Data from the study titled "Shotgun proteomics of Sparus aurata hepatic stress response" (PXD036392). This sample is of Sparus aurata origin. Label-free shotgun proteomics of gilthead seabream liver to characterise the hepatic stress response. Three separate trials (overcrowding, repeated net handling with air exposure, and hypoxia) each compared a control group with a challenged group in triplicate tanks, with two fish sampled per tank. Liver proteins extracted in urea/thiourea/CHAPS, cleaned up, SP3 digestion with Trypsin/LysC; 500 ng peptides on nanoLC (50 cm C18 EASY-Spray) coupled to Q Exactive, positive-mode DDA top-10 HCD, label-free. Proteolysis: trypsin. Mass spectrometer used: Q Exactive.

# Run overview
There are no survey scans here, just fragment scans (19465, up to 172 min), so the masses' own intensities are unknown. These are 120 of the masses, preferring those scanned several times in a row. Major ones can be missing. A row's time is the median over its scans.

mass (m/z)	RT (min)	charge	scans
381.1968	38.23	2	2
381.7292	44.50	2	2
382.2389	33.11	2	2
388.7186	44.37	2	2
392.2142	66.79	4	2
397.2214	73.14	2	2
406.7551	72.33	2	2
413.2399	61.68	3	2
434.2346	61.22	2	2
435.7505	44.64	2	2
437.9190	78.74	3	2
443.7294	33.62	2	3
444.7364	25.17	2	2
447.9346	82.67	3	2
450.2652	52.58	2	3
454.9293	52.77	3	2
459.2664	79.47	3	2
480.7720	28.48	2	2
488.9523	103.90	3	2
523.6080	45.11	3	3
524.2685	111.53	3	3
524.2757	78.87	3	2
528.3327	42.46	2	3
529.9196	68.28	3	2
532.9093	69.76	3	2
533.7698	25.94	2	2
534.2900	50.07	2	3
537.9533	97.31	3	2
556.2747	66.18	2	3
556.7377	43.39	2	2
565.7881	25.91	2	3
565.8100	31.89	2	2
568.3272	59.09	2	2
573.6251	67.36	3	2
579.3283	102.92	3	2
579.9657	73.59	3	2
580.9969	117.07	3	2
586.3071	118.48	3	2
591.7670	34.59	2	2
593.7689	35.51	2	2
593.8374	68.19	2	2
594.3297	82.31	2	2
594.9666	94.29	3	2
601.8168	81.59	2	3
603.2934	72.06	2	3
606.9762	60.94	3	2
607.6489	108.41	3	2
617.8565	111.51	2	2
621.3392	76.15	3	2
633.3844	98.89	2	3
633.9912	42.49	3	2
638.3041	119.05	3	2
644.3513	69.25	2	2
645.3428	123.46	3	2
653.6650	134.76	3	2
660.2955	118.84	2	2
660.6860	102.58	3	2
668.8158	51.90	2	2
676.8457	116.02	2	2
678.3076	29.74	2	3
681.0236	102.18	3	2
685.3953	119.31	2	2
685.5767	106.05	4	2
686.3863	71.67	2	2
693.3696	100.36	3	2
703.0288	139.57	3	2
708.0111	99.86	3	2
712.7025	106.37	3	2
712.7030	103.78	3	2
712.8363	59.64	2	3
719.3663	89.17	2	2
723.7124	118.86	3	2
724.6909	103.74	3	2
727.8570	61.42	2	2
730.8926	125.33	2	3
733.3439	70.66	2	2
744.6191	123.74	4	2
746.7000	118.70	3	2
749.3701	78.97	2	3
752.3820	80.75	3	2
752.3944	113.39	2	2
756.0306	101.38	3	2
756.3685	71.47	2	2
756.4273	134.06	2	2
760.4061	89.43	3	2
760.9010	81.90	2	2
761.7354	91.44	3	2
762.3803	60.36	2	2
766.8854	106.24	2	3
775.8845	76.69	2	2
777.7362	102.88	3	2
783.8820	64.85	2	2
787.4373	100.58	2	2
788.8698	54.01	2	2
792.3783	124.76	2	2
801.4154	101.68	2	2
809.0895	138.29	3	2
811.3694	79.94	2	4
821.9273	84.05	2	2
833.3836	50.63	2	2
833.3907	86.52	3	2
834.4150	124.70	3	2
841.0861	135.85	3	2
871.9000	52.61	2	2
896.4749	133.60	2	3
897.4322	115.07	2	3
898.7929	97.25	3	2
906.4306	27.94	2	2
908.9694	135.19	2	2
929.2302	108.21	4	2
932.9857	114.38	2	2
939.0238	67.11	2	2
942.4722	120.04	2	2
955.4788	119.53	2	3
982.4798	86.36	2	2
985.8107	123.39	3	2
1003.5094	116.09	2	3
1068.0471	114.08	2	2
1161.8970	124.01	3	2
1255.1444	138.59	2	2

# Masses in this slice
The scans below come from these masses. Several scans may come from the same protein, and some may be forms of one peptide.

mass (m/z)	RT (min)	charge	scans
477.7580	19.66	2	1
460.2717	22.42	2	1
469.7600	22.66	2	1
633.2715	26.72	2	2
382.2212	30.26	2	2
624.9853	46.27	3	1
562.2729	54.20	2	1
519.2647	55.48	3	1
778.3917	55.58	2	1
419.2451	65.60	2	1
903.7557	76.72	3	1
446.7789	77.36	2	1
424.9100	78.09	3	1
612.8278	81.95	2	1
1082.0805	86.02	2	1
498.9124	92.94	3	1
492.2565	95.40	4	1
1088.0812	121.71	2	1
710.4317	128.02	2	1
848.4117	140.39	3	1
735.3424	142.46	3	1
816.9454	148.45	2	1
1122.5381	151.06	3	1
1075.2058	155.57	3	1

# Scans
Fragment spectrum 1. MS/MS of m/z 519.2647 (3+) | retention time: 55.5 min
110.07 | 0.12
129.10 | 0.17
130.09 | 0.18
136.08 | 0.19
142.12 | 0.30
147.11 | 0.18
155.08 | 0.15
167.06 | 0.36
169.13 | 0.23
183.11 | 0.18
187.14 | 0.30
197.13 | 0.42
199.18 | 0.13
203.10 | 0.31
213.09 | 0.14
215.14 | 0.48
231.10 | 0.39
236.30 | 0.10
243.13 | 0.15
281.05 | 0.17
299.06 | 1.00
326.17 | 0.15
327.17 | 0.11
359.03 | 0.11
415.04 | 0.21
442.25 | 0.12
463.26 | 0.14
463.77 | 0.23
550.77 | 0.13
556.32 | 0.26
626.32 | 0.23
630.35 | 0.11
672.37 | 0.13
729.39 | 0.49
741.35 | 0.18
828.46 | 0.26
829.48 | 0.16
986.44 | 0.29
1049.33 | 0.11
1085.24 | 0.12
ID: LTEIINMDHENVK - 0.90
Protein: Glycerol-3-phosphate dehydrogenase [NAD(+)] (GPD1, A0A671W6R1)
Assigned peaks:
147.11 → y1 +K
626.32 → y5
741.35 → y6 +D
986.44 → y8 +NM
215.14 → b2 +LT
129.10 → y1-18
130.09 → y1-17
197.13 → b2-18
326.17 → b3-18
187.14 → a2
110.07 → imm. H

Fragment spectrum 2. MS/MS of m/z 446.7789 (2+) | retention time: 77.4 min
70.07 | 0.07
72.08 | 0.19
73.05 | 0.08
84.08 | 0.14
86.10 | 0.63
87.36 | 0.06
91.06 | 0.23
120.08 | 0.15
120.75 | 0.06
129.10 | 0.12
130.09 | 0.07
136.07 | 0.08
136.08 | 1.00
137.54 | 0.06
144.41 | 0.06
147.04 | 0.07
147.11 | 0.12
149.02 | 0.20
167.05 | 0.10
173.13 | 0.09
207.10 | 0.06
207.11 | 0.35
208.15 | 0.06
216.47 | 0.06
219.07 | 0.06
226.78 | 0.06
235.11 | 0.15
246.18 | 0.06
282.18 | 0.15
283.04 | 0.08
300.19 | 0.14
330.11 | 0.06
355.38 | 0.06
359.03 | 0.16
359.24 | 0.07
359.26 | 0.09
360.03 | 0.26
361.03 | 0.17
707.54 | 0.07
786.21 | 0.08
ID: YALSVLVK - 0.50
Protein: a variant or close relative of Cytochrome P450, family 2, subfamily Y, polypeptide 3 (LOC115575969, A0A671WT51), if the peptide is right
Assigned peaks:
147.11 → y1 +K
246.18 → y2 +V
359.26 → y3 +L
235.11 → b2 +YA
129.10 → y1-18
130.09 → y1-17
207.11 → a2
282.18 → internal-LSV-18
300.19 → internal-LSV
72.08 → imm. V
84.08 → imm. K-17
86.10 → imm. L/I
136.08 → imm. Y

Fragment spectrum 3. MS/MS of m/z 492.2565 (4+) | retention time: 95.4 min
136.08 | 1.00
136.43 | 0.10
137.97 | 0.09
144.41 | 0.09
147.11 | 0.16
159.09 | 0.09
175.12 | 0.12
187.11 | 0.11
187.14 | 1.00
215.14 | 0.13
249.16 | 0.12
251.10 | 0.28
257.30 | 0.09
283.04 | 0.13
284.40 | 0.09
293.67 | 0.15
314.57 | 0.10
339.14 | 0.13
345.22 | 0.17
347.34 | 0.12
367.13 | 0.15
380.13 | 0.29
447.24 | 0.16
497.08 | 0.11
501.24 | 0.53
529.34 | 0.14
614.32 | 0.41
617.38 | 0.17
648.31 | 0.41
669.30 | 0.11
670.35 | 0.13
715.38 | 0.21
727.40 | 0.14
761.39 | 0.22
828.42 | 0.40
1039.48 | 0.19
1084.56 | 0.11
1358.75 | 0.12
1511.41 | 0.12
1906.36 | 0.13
ID: TLTRQDLVDYINSHYK - 0.90
Protein: Mitochondrial-processing peptidase subunit beta (UQCRC1, A0A671VLZ9)
Assigned peaks:
147.11 → y1 +K
447.24 → y3 +HY
648.31 → y5 +NS
761.39 → y6 +I
1039.48 → y8 +DY
215.14 → b2 +TL
715.38 → b6
187.14 → a2
339.14 → internal-NSH
501.24 → internal-TRQD
136.08 → imm. Y

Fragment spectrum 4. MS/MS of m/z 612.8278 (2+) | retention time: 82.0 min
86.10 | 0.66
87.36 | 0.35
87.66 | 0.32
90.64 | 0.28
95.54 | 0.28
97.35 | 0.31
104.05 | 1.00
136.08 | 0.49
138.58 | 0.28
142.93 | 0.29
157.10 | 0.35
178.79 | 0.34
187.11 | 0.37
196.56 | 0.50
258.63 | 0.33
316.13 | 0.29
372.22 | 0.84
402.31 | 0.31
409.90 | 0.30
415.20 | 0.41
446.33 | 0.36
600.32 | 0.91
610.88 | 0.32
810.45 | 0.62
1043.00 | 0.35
ID: SPMVPLPMPQK - 0.90
Protein: Carnitine O-acetyltransferase (CRAT, A0A671VCC0)
Assigned peaks:
372.22 → y3 +PQK
600.32 → y5 +PM
810.45 → y7 +PL
316.13 → b3 +SPM
415.20 → b4 +V
157.10 → a2
86.10 → imm. L/I
104.05 → imm. M

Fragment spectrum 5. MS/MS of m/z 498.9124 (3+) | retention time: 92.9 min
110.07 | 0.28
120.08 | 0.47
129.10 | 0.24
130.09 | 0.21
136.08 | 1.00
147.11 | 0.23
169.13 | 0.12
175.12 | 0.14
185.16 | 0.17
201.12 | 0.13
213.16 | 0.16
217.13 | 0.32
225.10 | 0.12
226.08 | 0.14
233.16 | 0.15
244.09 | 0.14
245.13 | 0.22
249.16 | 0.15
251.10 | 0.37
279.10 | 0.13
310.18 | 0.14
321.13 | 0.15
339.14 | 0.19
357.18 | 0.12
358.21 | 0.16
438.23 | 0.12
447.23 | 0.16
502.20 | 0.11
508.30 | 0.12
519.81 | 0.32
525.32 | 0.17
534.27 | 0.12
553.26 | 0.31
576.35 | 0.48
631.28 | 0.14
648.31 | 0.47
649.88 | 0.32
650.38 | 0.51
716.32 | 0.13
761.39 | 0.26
Compared with scan 3, the neutral mass is about 471.28 Da lighter. Shared peaks include that scan's y1, y3, y5 and y6. Shifted by that mass: scan 3's b6 to 244.09 (b2 here).
ID: QDLVDYINSHYK - 0.99
Protein: Mitochondrial-processing peptidase subunit beta (UQCRC1, A0A671VLZ9)
Assigned peaks:
147.11 → y1 +K
310.18 → y2 +Y
447.23 → y3 +H
534.27 → y4 +S
648.31 → y5 +N
761.39 → y6 +I
244.09 → b2 +QD
357.18 → b3 +L
129.10 → y1-18
130.09 → y1-17
631.28 → y5-17
226.08 → b2-18
438.23 → b4-18
553.26 → b5-18
716.32 → b6-18
185.16 → internal-LV-28
213.16 → internal-LV
225.10 → internal-SH
251.10 → internal-DY-28
279.10 → internal-DY
321.13 → internal-NSH-18
339.14 → internal-NSH
502.20 → internal-NSHY
110.07 → imm. H
136.08 → imm. Y

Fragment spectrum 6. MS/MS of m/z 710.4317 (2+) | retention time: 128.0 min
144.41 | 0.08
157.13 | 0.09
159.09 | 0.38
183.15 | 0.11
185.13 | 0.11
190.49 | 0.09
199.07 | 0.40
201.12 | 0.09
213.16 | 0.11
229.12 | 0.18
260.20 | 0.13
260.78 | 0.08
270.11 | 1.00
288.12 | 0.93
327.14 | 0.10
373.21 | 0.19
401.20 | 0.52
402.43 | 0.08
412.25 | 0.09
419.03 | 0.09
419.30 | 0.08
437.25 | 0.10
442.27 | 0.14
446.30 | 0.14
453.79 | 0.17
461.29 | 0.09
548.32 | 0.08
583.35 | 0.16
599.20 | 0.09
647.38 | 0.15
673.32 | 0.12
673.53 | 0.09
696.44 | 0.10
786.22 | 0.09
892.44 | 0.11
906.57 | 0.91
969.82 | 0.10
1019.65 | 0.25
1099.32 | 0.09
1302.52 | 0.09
ID: DTAIIPLLHSVLK - 0.99
Protein: Cytochrome P450, family 2, subfamily Y, polypeptide 3 (LOC115575969, A0A671WT51)
Assigned peaks:
260.20 → y2 +LK
446.30 → y4 +SV
583.35 → y5 +H
696.44 → y6 +L
906.57 → y8 +PL
453.79 → y8^2
1019.65 → y9 +I
288.12 → b3 +DTA
401.20 → b4 +I
199.07 → b2-18
270.11 → b3-18
373.21 → a4
157.13 → internal-AI-28
185.13 → internal-AI
213.16 → internal-VL
437.25 → internal-LHSV
461.29 → internal-PLLH
548.32 → internal-PLLHS
647.38 → internal-PLLHSV

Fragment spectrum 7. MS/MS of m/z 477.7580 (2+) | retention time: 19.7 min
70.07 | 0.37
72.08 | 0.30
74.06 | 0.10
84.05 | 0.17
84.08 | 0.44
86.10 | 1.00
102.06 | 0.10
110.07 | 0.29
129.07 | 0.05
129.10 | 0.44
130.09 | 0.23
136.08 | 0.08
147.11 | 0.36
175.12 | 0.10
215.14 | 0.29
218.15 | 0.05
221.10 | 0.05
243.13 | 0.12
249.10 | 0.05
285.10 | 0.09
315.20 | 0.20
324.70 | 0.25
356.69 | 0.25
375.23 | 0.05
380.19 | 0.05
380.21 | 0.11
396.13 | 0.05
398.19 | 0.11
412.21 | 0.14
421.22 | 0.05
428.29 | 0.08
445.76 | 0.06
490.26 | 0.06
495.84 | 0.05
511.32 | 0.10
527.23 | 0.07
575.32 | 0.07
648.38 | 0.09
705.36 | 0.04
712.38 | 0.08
ID: IEHM[Oxidation]LPAK - 0.99
Protein: Mitochondrial pyruvate carrier (MPC2, A0A671V4Z2)
Assigned peaks:
147.11 → y1 +K
218.15 → y2 +A
315.20 → y3 +P
428.29 → y4 +L
575.32 → y5 +M[Oxidation]
712.38 → y6 +H
356.69 → y6^2
421.22 → y7^2 +E
243.13 → b2 +IE
380.19 → b3 +H
527.23 → b4 +M[Oxidation]
129.10 → y1-18
130.09 → y1-17
511.32 → y5-64
648.38 → y6-64
324.70 → y6-64^2
412.21 → y7-18^2
215.14 → a2
445.76 → parent-64^2
285.10 → internal-HM[Oxidation]
398.19 → internal-HM[Oxidation]L
70.07 → imm. P
84.05 → imm. E-18
84.08 → imm. K-17
86.10 → imm. L/I
102.06 → imm. E
110.07 → imm. H

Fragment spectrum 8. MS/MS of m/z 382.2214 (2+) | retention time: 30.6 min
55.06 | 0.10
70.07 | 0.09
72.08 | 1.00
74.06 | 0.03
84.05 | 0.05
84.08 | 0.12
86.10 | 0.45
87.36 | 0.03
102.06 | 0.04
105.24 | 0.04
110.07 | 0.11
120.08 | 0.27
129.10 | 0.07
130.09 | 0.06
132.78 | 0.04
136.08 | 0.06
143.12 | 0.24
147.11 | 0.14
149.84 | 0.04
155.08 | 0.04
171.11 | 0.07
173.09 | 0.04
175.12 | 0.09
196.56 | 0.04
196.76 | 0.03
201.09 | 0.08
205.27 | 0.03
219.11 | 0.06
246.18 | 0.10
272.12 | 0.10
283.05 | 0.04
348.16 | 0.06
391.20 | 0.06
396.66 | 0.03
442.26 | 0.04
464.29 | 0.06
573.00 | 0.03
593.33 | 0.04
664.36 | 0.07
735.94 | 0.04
ID: VAEAFVK - 0.98
Protein: Glycerol-3-phosphate dehydrogenase [NAD(+)] (GPD1, A0A671W6R1)
Assigned peaks:
147.11 → y1 +K
246.18 → y2 +V
464.29 → y4 +AF
593.33 → y5 +E
664.36 → y6 +A
171.11 → b2 +VA
129.10 → y1-18
130.09 → y1-17
143.12 → a2
173.09 → internal-AE-28
201.09 → internal-AE
219.11 → internal-AF
272.12 → internal-AEA
348.16 → internal-EAF
72.08 → imm. V
84.05 → imm. E-18
84.08 → imm. K-17
102.06 → imm. E
120.08 → imm. F

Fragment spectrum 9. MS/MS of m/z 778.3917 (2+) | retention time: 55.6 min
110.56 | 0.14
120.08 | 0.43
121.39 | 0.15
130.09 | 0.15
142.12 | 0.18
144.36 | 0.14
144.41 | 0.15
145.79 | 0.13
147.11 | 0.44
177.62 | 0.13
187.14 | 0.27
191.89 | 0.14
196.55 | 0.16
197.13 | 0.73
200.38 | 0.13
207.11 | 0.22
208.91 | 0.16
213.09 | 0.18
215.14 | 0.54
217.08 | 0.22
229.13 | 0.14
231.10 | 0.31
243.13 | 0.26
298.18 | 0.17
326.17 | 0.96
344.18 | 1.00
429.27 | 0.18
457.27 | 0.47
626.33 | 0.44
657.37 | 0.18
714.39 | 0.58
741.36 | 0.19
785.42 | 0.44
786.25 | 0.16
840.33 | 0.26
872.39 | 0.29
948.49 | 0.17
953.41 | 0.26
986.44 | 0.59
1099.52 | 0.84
Same neutral mass as scan 1, in a different charge state and at about the same time. Recurring here: that scan's b2, y1, y5, y6 and y8.
ID: LTEIINMDHENVK - 0.99
Protein: Glycerol-3-phosphate dehydrogenase [NAD(+)] (GPD1, A0A671W6R1)
Assigned peaks:
147.11 → y1 +K
626.33 → y5
741.36 → y6 +D
872.39 → y7 +M
986.44 → y8 +N
1099.52 → y9 +I
215.14 → b2 +LT
344.18 → b3 +E
457.27 → b4 +I
130.09 → y1-17
197.13 → b2-18
326.17 → b3-18
187.14 → a2
429.27 → a4
213.09 → internal-TE-18
231.10 → internal-TE
243.13 → internal-EI
Looks chimeric with: SFSSNSYAGPSINAR, charge 2, m/z 779.37; its peaks: y6 657.37, y7 714.39, y8 785.42, y9 948.49

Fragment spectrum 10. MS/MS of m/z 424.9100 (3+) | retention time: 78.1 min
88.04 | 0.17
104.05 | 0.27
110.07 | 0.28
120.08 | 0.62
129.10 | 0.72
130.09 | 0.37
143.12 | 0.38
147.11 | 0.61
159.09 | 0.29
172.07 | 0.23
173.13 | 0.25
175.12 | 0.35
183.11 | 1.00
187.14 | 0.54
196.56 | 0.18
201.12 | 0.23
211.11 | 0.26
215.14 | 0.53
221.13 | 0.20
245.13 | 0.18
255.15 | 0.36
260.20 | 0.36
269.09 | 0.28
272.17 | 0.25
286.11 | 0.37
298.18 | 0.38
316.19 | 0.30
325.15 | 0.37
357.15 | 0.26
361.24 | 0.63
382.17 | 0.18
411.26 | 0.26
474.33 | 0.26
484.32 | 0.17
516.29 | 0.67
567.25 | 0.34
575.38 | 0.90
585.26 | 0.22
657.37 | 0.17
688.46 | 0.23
ID: EVNGNALTLTLK - 0.99
Protein: Cellular retinoic acid-binding protein 1 (H-FABP, M9P0N9)
Assigned peaks:
147.11 → y1 +K
260.20 → y2 +L
361.24 → y3 +T
474.33 → y4 +L
575.38 → y5 +T
688.46 → y6 +L
585.26 → b6
129.10 → y1-18
130.09 → y1-17
211.11 → b2-18
325.15 → b3-18
382.17 → b4-18
567.25 → b6-18
201.12 → a2
286.11 → internal-NGN
298.18 → internal-TLT-18
316.19 → internal-TLT
357.15 → internal-NGNA

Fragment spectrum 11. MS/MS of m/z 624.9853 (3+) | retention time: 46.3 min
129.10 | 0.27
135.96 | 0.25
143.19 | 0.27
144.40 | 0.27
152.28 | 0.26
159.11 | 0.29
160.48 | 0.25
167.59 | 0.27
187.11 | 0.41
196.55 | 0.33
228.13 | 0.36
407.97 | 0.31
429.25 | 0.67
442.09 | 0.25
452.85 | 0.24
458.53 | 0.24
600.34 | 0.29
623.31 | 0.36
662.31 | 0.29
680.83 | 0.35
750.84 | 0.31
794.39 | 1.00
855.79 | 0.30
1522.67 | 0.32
ID: VSVGAVDSEGDTRPSALGR - 0.90
Protein: Exocyst complex component 2 (EXOC2, A0A671VY31)
Assigned peaks:
600.34 → y6
429.25 → y8^2 +TR
623.31 → y12^2
680.83 → y13^2 +D
794.39 → y16^2 +GAV
187.11 → b2 +VS
159.11 → a2
228.13 → internal-VGA

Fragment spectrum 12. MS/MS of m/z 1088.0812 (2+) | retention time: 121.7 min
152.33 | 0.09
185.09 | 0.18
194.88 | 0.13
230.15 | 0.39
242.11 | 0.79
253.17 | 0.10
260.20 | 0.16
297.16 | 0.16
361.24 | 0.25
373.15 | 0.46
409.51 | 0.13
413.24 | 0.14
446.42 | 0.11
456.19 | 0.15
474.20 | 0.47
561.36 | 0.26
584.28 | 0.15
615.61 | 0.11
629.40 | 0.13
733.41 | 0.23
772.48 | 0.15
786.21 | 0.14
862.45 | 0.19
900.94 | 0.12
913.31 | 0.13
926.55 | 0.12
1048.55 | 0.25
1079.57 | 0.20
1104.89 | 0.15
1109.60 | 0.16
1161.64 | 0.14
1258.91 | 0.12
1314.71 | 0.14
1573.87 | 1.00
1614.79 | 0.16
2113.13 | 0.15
ID: [Formyl]-VGGMTKPTTLISVEGDTVTLK - 0.90
Protein: Cellular retinoic acid-binding protein 1 (H-FABP, M9P0N9)
Assigned peaks:
260.20 → y2 +LK
361.24 → y3 +T
561.36 → y5 +TV
733.41 → y7 +GD
862.45 → y8 +E
1048.55 → y10 +SV
1161.64 → y11 +I
1573.87 → y15
185.09 → b2 +[Formyl]-VG
242.11 → b3 +G
373.15 → b4 +M
474.20 → b5 +T
1614.79 → b16
456.19 → b5-18
584.28 → b6-18
1109.60 → b11-18
1079.57 → parent-17^2
230.15 → internal-TK
413.24 → internal-PTTL

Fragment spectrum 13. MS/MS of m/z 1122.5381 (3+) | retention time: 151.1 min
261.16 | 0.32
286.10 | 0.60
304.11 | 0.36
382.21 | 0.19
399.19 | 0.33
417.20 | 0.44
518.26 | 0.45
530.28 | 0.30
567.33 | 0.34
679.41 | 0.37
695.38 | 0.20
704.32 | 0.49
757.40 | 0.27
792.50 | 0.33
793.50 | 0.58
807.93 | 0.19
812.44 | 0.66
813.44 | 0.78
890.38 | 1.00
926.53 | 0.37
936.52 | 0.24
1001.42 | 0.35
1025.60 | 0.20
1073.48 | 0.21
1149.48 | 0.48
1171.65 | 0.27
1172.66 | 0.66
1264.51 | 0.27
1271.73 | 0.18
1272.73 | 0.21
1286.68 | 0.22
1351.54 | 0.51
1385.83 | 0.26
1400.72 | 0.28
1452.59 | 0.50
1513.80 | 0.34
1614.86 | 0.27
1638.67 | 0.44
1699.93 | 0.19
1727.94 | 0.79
ID: DSTLIMQLLRDNLTLWTSDMQGEGEEQNK - 0.99
Protein: 14-3-3 protein epsilon (YWHAE, A0A671U3Q7)
Assigned peaks:
261.16 → y2 +NK
518.26 → y4 +EQ
704.32 → y6 +GE
890.38 → y8 +GE
1149.48 → y10 +MQ
1264.51 → y11 +D
1351.54 → y12 +S
1452.59 → y13 +T
1638.67 → y14 +W
304.11 → b3 +DST
417.20 → b4 +L
530.28 → b5 +I
1171.65 → b10
1286.68 → b11 +D
1400.72 → b12 +N
1513.80 → b13 +L
757.40 → b13^2
1614.86 → b14 +T
807.93 → b14^2
1727.94 → b15 +L
1001.42 → y9-17
286.10 → b3-18
399.19 → b4-18
1699.93 → a15

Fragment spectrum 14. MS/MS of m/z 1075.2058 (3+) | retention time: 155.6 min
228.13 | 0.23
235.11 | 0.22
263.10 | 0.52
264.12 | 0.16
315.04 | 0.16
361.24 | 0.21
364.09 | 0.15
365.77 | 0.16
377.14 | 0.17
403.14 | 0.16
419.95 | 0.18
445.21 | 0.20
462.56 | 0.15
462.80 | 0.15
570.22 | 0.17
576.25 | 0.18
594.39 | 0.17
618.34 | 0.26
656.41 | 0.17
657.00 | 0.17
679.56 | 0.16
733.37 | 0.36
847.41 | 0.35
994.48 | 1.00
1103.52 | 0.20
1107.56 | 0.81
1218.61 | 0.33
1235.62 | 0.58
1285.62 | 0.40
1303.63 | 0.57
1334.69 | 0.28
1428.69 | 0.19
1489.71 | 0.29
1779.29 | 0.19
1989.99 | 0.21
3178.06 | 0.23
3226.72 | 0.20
ID: DFLSMISTAHSLWAESLVQLFNDEQTIK - 0.90
Protein: UDP glucuronosyltransferase 5 family, polypeptide D1 (LOC115593622, A0A671WMS2)
Assigned peaks:
361.24 → y3 +TIK
618.34 → y5 +EQ
733.37 → y6 +D
847.41 → y7 +N
994.48 → y8 +F
1107.56 → y9 +L
1235.62 → y10 +Q
1334.69 → y11 +V
263.10 → b2 +DF
1103.52 → b10
1303.63 → b12 +SL
1489.71 → b13 +W
1218.61 → y10-17
445.21 → b4-18
576.25 → b5-18
1285.62 → b12-18
235.11 → a2
228.13 → internal-VQ
377.14 → internal-FND

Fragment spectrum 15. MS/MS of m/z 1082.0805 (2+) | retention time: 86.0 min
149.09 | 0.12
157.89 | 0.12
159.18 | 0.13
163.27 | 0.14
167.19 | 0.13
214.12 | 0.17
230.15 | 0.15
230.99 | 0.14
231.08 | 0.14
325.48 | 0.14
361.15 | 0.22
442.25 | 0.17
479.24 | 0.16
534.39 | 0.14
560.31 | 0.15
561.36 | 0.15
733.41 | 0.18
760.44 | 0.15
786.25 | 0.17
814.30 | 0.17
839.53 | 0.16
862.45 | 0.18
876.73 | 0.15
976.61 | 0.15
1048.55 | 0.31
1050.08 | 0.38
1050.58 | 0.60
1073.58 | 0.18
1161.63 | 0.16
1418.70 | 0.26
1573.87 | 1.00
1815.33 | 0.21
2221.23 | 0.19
Compared with scan 12, the neutral mass is about 12.00 Da lighter. Shared peaks include scan 12's y5, y7, y8, y10, y11 and y15. Shifted by that mass: scan 12's b4 to 361.15.
ID: VGGM[Oxidation]TKPTTLISVEGDTVTLK - 0.90
Protein: Cellular retinoic acid-binding protein 1 (H-FABP, M9P0N9)
Assigned peaks:
561.36 → y5
733.41 → y7 +GD
862.45 → y8 +E
1048.55 → y10 +SV
1161.63 → y11 +I
1573.87 → y15
214.12 → b3 +VGG
361.15 → b4 +M[Oxidation]
1050.08 → parent-64^2
1073.58 → parent-17^2
1050.58 → parent-64^2 13C

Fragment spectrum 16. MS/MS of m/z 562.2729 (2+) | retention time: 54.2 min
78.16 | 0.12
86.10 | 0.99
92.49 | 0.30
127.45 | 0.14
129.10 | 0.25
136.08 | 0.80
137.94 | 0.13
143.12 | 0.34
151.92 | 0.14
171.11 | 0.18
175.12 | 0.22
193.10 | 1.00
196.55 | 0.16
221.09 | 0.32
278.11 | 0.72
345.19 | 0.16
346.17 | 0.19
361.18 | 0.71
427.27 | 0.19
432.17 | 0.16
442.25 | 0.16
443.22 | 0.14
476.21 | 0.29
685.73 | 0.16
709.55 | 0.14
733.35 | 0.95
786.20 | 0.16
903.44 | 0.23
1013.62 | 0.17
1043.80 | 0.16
ID: GYGLGISN[Deamidated]GER - 0.99
Protein: a variant or close relative of Cytochrome P450, family 2, subfamily Y, polypeptide 3 (LOC115575969, A0A671WT51)
Assigned peaks:
175.12 → y1 +R
361.18 → y3 +GE
476.21 → y4 +N[Deamidated]
733.35 → y7 +GIS
903.44 → y9 +GL
221.09 → b2 +GY
278.11 → b3 +G
443.22 → y9-18^2
193.10 → a2
143.12 → internal-GL-28
171.11 → internal-GL
86.10 → imm. L/I
136.08 → imm. Y

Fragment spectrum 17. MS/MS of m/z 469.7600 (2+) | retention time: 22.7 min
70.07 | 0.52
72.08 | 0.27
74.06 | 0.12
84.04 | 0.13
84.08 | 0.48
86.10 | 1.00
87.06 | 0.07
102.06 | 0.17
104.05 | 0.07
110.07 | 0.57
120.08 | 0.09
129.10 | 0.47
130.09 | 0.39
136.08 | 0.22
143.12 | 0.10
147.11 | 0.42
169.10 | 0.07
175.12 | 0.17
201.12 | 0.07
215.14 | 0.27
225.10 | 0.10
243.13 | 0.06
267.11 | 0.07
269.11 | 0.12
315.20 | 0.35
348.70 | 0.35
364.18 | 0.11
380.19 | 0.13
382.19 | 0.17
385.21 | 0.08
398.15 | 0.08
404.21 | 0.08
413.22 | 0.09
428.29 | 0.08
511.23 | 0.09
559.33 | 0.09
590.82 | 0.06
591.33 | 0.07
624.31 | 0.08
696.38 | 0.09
Relative to scan 7, this peptide measures about 16.00 Da lighter. Shared peaks include scan 7's b2, b3, y1, y3 and y4. Shifted by that mass, divided by the ion's charge: that scan's b4 to 511.23, y5 to 559.33, y6 to 696.38, y6^2 to 348.70, y7^2 to 413.22.
ID: IEHMLPAK - 0.99
Protein: Mitochondrial pyruvate carrier (MPC2, A0A671V4Z2)
Assigned peaks:
147.11 → y1 +K
315.20 → y3 +PA
428.29 → y4 +L
559.33 → y5 +M
696.38 → y6 +H
348.70 → y6^2
413.22 → y7^2 +E
243.13 → b2 +IE
380.19 → b3 +H
511.23 → b4 +M
624.31 → b5 +L
129.10 → y1-18
130.09 → y1-17
201.12 → y2-17
404.21 → y7-18^2
215.14 → a2
169.10 → internal-PA
267.11 → internal-EH
269.11 → internal-HM
382.19 → internal-HML
398.15 → internal-EHM
70.07 → imm. P
84.04 → imm. E-18
84.08 → imm. K-17
86.10 → imm. L/I
102.06 → imm. E
104.05 → imm. M
110.07 → imm. H

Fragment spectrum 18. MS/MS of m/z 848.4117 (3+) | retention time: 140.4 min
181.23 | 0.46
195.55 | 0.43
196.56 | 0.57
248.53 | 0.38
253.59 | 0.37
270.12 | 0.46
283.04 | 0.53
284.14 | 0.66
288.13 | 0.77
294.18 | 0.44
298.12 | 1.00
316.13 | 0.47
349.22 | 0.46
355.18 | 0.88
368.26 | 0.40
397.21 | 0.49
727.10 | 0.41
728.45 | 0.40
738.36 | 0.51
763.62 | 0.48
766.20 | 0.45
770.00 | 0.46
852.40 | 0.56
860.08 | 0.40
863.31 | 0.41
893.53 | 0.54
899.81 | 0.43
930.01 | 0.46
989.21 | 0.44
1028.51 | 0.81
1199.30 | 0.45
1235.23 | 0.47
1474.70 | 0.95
ID: EWATPWAINPQHFLDQNSNFK - 0.90
Protein: a variant or close relative of Cytochrome P450, family 2, subfamily Y, polypeptide 3 (LOC115575969, A0A671WT51)
Assigned peaks:
294.18 → y2 +FK
1474.70 → y12
1028.51 → y17^2
316.13 → b2 +EW
298.12 → b2-18
288.13 → a2
355.18 → internal-PWA

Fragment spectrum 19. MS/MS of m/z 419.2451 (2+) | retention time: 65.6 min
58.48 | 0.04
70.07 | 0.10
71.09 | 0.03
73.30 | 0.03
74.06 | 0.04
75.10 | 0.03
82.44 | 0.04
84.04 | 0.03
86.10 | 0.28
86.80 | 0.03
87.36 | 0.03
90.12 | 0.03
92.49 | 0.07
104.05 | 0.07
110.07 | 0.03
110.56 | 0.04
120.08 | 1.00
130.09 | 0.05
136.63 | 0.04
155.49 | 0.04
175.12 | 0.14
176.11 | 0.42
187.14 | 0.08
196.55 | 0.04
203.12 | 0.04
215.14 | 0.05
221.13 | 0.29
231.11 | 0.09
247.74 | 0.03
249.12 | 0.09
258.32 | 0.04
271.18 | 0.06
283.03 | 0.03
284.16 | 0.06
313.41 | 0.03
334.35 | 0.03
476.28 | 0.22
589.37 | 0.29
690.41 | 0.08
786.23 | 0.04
ID: FTLSTLR - 0.98
Protein: Cytochrome P450, family 2, subfamily Y, polypeptide 3 (LOC115575969, A0A671WT51)
Assigned peaks:
175.12 → y1 +R
476.28 → y4 +STL
589.37 → y5 +L
690.41 → y6 +T
249.12 → b2 +FT
271.18 → y2-17
231.11 → b2-18
221.13 → a2
187.14 → internal-TL-28
215.14 → internal-TL
74.06 → imm. T
86.10 → imm. L/I
120.08 → imm. F

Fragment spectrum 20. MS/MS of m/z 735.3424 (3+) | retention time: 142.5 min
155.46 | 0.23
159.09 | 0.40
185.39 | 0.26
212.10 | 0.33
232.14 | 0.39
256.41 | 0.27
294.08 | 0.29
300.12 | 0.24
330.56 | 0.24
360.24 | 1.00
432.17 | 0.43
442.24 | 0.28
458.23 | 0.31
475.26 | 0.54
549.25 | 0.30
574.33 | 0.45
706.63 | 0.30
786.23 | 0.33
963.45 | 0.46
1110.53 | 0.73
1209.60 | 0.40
ID: FDTTVNMWVFEEMVN[Deamidated]GRK - 0.85
Protein: Glycerol-3-phosphate dehydrogenase [NAD(+)] (GPD1, A0A671W6R1)
Assigned peaks:
360.24 → y3 +GRK
475.26 → y4 +N[Deamidated]
574.33 → y5 +V
963.45 → y8 +EEM
1110.53 → y9 +F
1209.60 → y10 +V
458.23 → y4-17
432.17 → internal-NMW
159.09 → imm. W

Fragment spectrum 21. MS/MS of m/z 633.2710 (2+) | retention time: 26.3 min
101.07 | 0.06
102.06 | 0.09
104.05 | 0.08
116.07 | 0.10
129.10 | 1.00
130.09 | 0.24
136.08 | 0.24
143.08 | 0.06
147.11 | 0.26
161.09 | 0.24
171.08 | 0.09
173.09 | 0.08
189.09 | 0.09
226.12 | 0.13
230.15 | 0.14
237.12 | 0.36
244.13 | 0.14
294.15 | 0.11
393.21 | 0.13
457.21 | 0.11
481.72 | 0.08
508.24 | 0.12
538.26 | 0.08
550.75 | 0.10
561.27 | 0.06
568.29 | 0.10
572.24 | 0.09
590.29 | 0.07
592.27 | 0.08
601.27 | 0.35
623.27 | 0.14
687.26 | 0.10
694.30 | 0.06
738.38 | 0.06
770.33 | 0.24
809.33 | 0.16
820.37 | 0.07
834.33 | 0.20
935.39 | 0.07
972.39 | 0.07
ID: TSDKFDDYM[Oxidation]K - 0.99
Protein: Cellular retinoic acid-binding protein 1 (H-FABP, M9P0N9)
Assigned peaks:
147.11 → y1 +K
294.15 → y2 +M[Oxidation]
457.21 → y3 +Y
572.24 → y4 +D
687.26 → y5 +D
834.33 → y6 +F
481.72 → y7^2 +K
189.09 → b2 +TS
694.30 → b6
809.33 → b7 +D
972.39 → b8 +Y
129.10 → y1-18
130.09 → y1-17
230.15 → y2-64
393.21 → y3-64
508.24 → y4-64
623.27 → y5-64
770.33 → y6-64
171.08 → b2-18
561.27 → b5-18
161.09 → a2
601.27 → parent-64^2
104.05 → imm. M
136.08 → imm. Y

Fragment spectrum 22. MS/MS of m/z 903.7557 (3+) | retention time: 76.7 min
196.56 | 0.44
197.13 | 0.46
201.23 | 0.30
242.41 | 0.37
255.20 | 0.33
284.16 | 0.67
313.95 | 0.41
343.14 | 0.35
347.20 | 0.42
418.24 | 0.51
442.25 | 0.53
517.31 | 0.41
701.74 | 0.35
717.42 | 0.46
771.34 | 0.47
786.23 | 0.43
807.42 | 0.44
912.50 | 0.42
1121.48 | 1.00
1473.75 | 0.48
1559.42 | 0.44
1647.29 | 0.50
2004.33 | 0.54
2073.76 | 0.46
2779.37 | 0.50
ID: AIPVSPSALDDDEDEDEGHTVVATAR - 0.60
Protein: Zona occludens protein 1 (TJP1, A0A671VA51), if the peptide is right
Assigned peaks:
347.20 → y3 +TAR
418.24 → y4 +A
517.31 → y5 +V
717.42 → y7 +TV
1121.48 → y21^2
284.16 → internal-PVS

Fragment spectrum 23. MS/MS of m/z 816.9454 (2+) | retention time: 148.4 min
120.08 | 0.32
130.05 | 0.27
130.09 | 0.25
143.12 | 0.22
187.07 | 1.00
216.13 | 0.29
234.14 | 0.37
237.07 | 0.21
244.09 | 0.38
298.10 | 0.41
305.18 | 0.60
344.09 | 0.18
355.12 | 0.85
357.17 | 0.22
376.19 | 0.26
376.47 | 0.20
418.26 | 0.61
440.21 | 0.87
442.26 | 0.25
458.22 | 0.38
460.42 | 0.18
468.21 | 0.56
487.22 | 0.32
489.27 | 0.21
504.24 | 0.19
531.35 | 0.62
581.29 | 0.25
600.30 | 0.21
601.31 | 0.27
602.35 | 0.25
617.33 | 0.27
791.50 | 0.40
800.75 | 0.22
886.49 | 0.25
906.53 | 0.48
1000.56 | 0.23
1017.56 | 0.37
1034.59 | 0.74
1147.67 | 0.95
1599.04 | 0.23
ID: EGEGILQDFILLASK - 0.99
Protein: Acyl-coenzyme A thioesterase 11 (ACOT11, A0A671XTR2)
Assigned peaks:
234.14 → y2 +SK
305.18 → y3 +A
418.26 → y4 +L
531.35 → y5 +L
791.50 → y7 +FI
906.53 → y8 +D
1034.59 → y9 +Q
1147.67 → y10 +L
187.07 → b2 +EG
130.09 → y1-17
216.13 → y2-18
1017.56 → y9-17
298.10 → b3-18
355.12 → b4-18
468.21 → b5-18
581.29 → b6-18
244.09 → internal-QD
357.17 → internal-LQD
376.19 → internal-DFI
489.27 → internal-DFIL
504.24 → internal-LQDF
120.08 → imm. F

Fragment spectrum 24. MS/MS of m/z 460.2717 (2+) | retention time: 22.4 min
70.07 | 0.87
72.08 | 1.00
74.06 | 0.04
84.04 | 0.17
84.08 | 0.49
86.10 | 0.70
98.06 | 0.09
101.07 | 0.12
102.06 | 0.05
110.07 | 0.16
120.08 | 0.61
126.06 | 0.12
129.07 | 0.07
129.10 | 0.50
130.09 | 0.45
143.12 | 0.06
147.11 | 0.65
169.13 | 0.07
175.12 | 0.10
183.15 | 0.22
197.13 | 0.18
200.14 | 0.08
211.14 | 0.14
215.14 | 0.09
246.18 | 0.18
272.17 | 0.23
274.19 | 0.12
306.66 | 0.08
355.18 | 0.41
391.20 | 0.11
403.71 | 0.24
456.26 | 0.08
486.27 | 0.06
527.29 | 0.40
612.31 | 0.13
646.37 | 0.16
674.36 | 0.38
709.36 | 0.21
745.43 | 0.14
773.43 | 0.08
ID: RVAEAFVK - 0.95
Protein: Glycerol-3-phosphate dehydrogenase [NAD(+)] (GPD1, A0A671W6R1)
Assigned peaks:
147.11 → y1 +K
246.18 → y2 +V
456.26 → b4
527.29 → b5 +A
674.36 → b6 +F
773.43 → b7 +V
129.10 → y1-18
130.09 → y1-17
646.37 → a6
745.43 → a7
72.08 → imm. V
84.04 → imm. E-18
84.08 → imm. K-17
102.06 → imm. E
120.08 → imm. F

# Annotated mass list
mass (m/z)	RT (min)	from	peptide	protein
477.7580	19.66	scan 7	IEHM[Oxidation]LPAK	MPC2
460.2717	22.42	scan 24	RVAEAFVK	GPD1
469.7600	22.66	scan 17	IEHMLPAK	MPC2
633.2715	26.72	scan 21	TSDKFDDYM[Oxidation]K	H-FABP
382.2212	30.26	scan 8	VAEAFVK	GPD1
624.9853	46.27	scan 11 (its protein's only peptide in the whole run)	VSVGAVDSEGDTRPSALGR	EXOC2 (rests on one peptide)
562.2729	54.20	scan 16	GYGLGISN[Deamidated]GER	a variant or close relative of Cytochrome P450, family 2, subfamily Y, polypeptide 3 (A0A671WT51)
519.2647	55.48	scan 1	LTEIINMDHENVK	GPD1
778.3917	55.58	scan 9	LTEIINMDHENVK	GPD1
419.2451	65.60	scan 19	FTLSTLR	Cytochrome P450, family 2, subfamily Y, polypeptide 3 (A0A671WT51)
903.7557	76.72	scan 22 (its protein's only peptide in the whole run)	AIPVSPSALDDDEDEDEGHTVVATAR (uncertain)	TJP1, if the peptide is right (rests on one peptide)
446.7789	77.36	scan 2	YALSVLVK (only a guess)	a variant or close relative of Cytochrome P450, family 2, subfamily Y, polypeptide 3 (A0A671WT51), if the peptide is right
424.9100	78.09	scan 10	EVNGNALTLTLK	H-FABP
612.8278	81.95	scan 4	SPMVPLPMPQK	CRAT
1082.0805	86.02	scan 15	VGGM[Oxidation]TKPTTLISVEGDTVTLK	H-FABP
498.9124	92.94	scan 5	QDLVDYINSHYK	UQCRC1
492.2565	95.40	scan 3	TLTRQDLVDYINSHYK	UQCRC1
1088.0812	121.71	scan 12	[Formyl]-VGGMTKPTTLISVEGDTVTLK	H-FABP
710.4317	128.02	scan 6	DTAIIPLLHSVLK	Cytochrome P450, family 2, subfamily Y, polypeptide 3 (A0A671WT51)
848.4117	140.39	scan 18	EWATPWAINPQHFLDQNSNFK	a variant or close relative of Cytochrome P450, family 2, subfamily Y, polypeptide 3 (A0A671WT51)
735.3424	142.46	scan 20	FDTTVNMWVFEEMVN[Deamidated]GRK	GPD1
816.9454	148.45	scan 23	EGEGILQDFILLASK	ACOT11
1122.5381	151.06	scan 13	DSTLIMQLLRDNLTLWTSDMQGEGEEQNK	YWHAE
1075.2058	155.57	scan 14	DFLSMISTAHSLWAESLVQLFNDEQTIK	UDP glucuronosyltransferase 5 family, polypeptide D1 (A0A671WMS2)

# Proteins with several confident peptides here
- Scans 1, 8, 9, 20 and 24: 4 peptides of Glycerol-3-phosphate dehydrogenase [NAD(+)] (GPD1, A0A671W6R1). These scans cover residues 33-63 and 274-281 of its 351 residues.
- Scans 3 and 5: 2 peptides of Mitochondrial-processing peptidase subunit beta (UQCRC1, A0A671VLZ9). These scans cover residues 280-295 of its 550 residues.
- Scans 6, 16, 18 and 19: 4 peptides of Cytochrome P450, family 2, subfamily Y, polypeptide 3 (LOC115575969, A0A671WT51) or of its close relatives. Scan 2 may belong here too.
- Scans 10, 12, 15 and 21: 3 peptides of Cellular retinoic acid-binding protein 1 (H-FABP, M9P0N9). These scans cover residues 13-22, 33-53 and 108-119 of its 133 residues.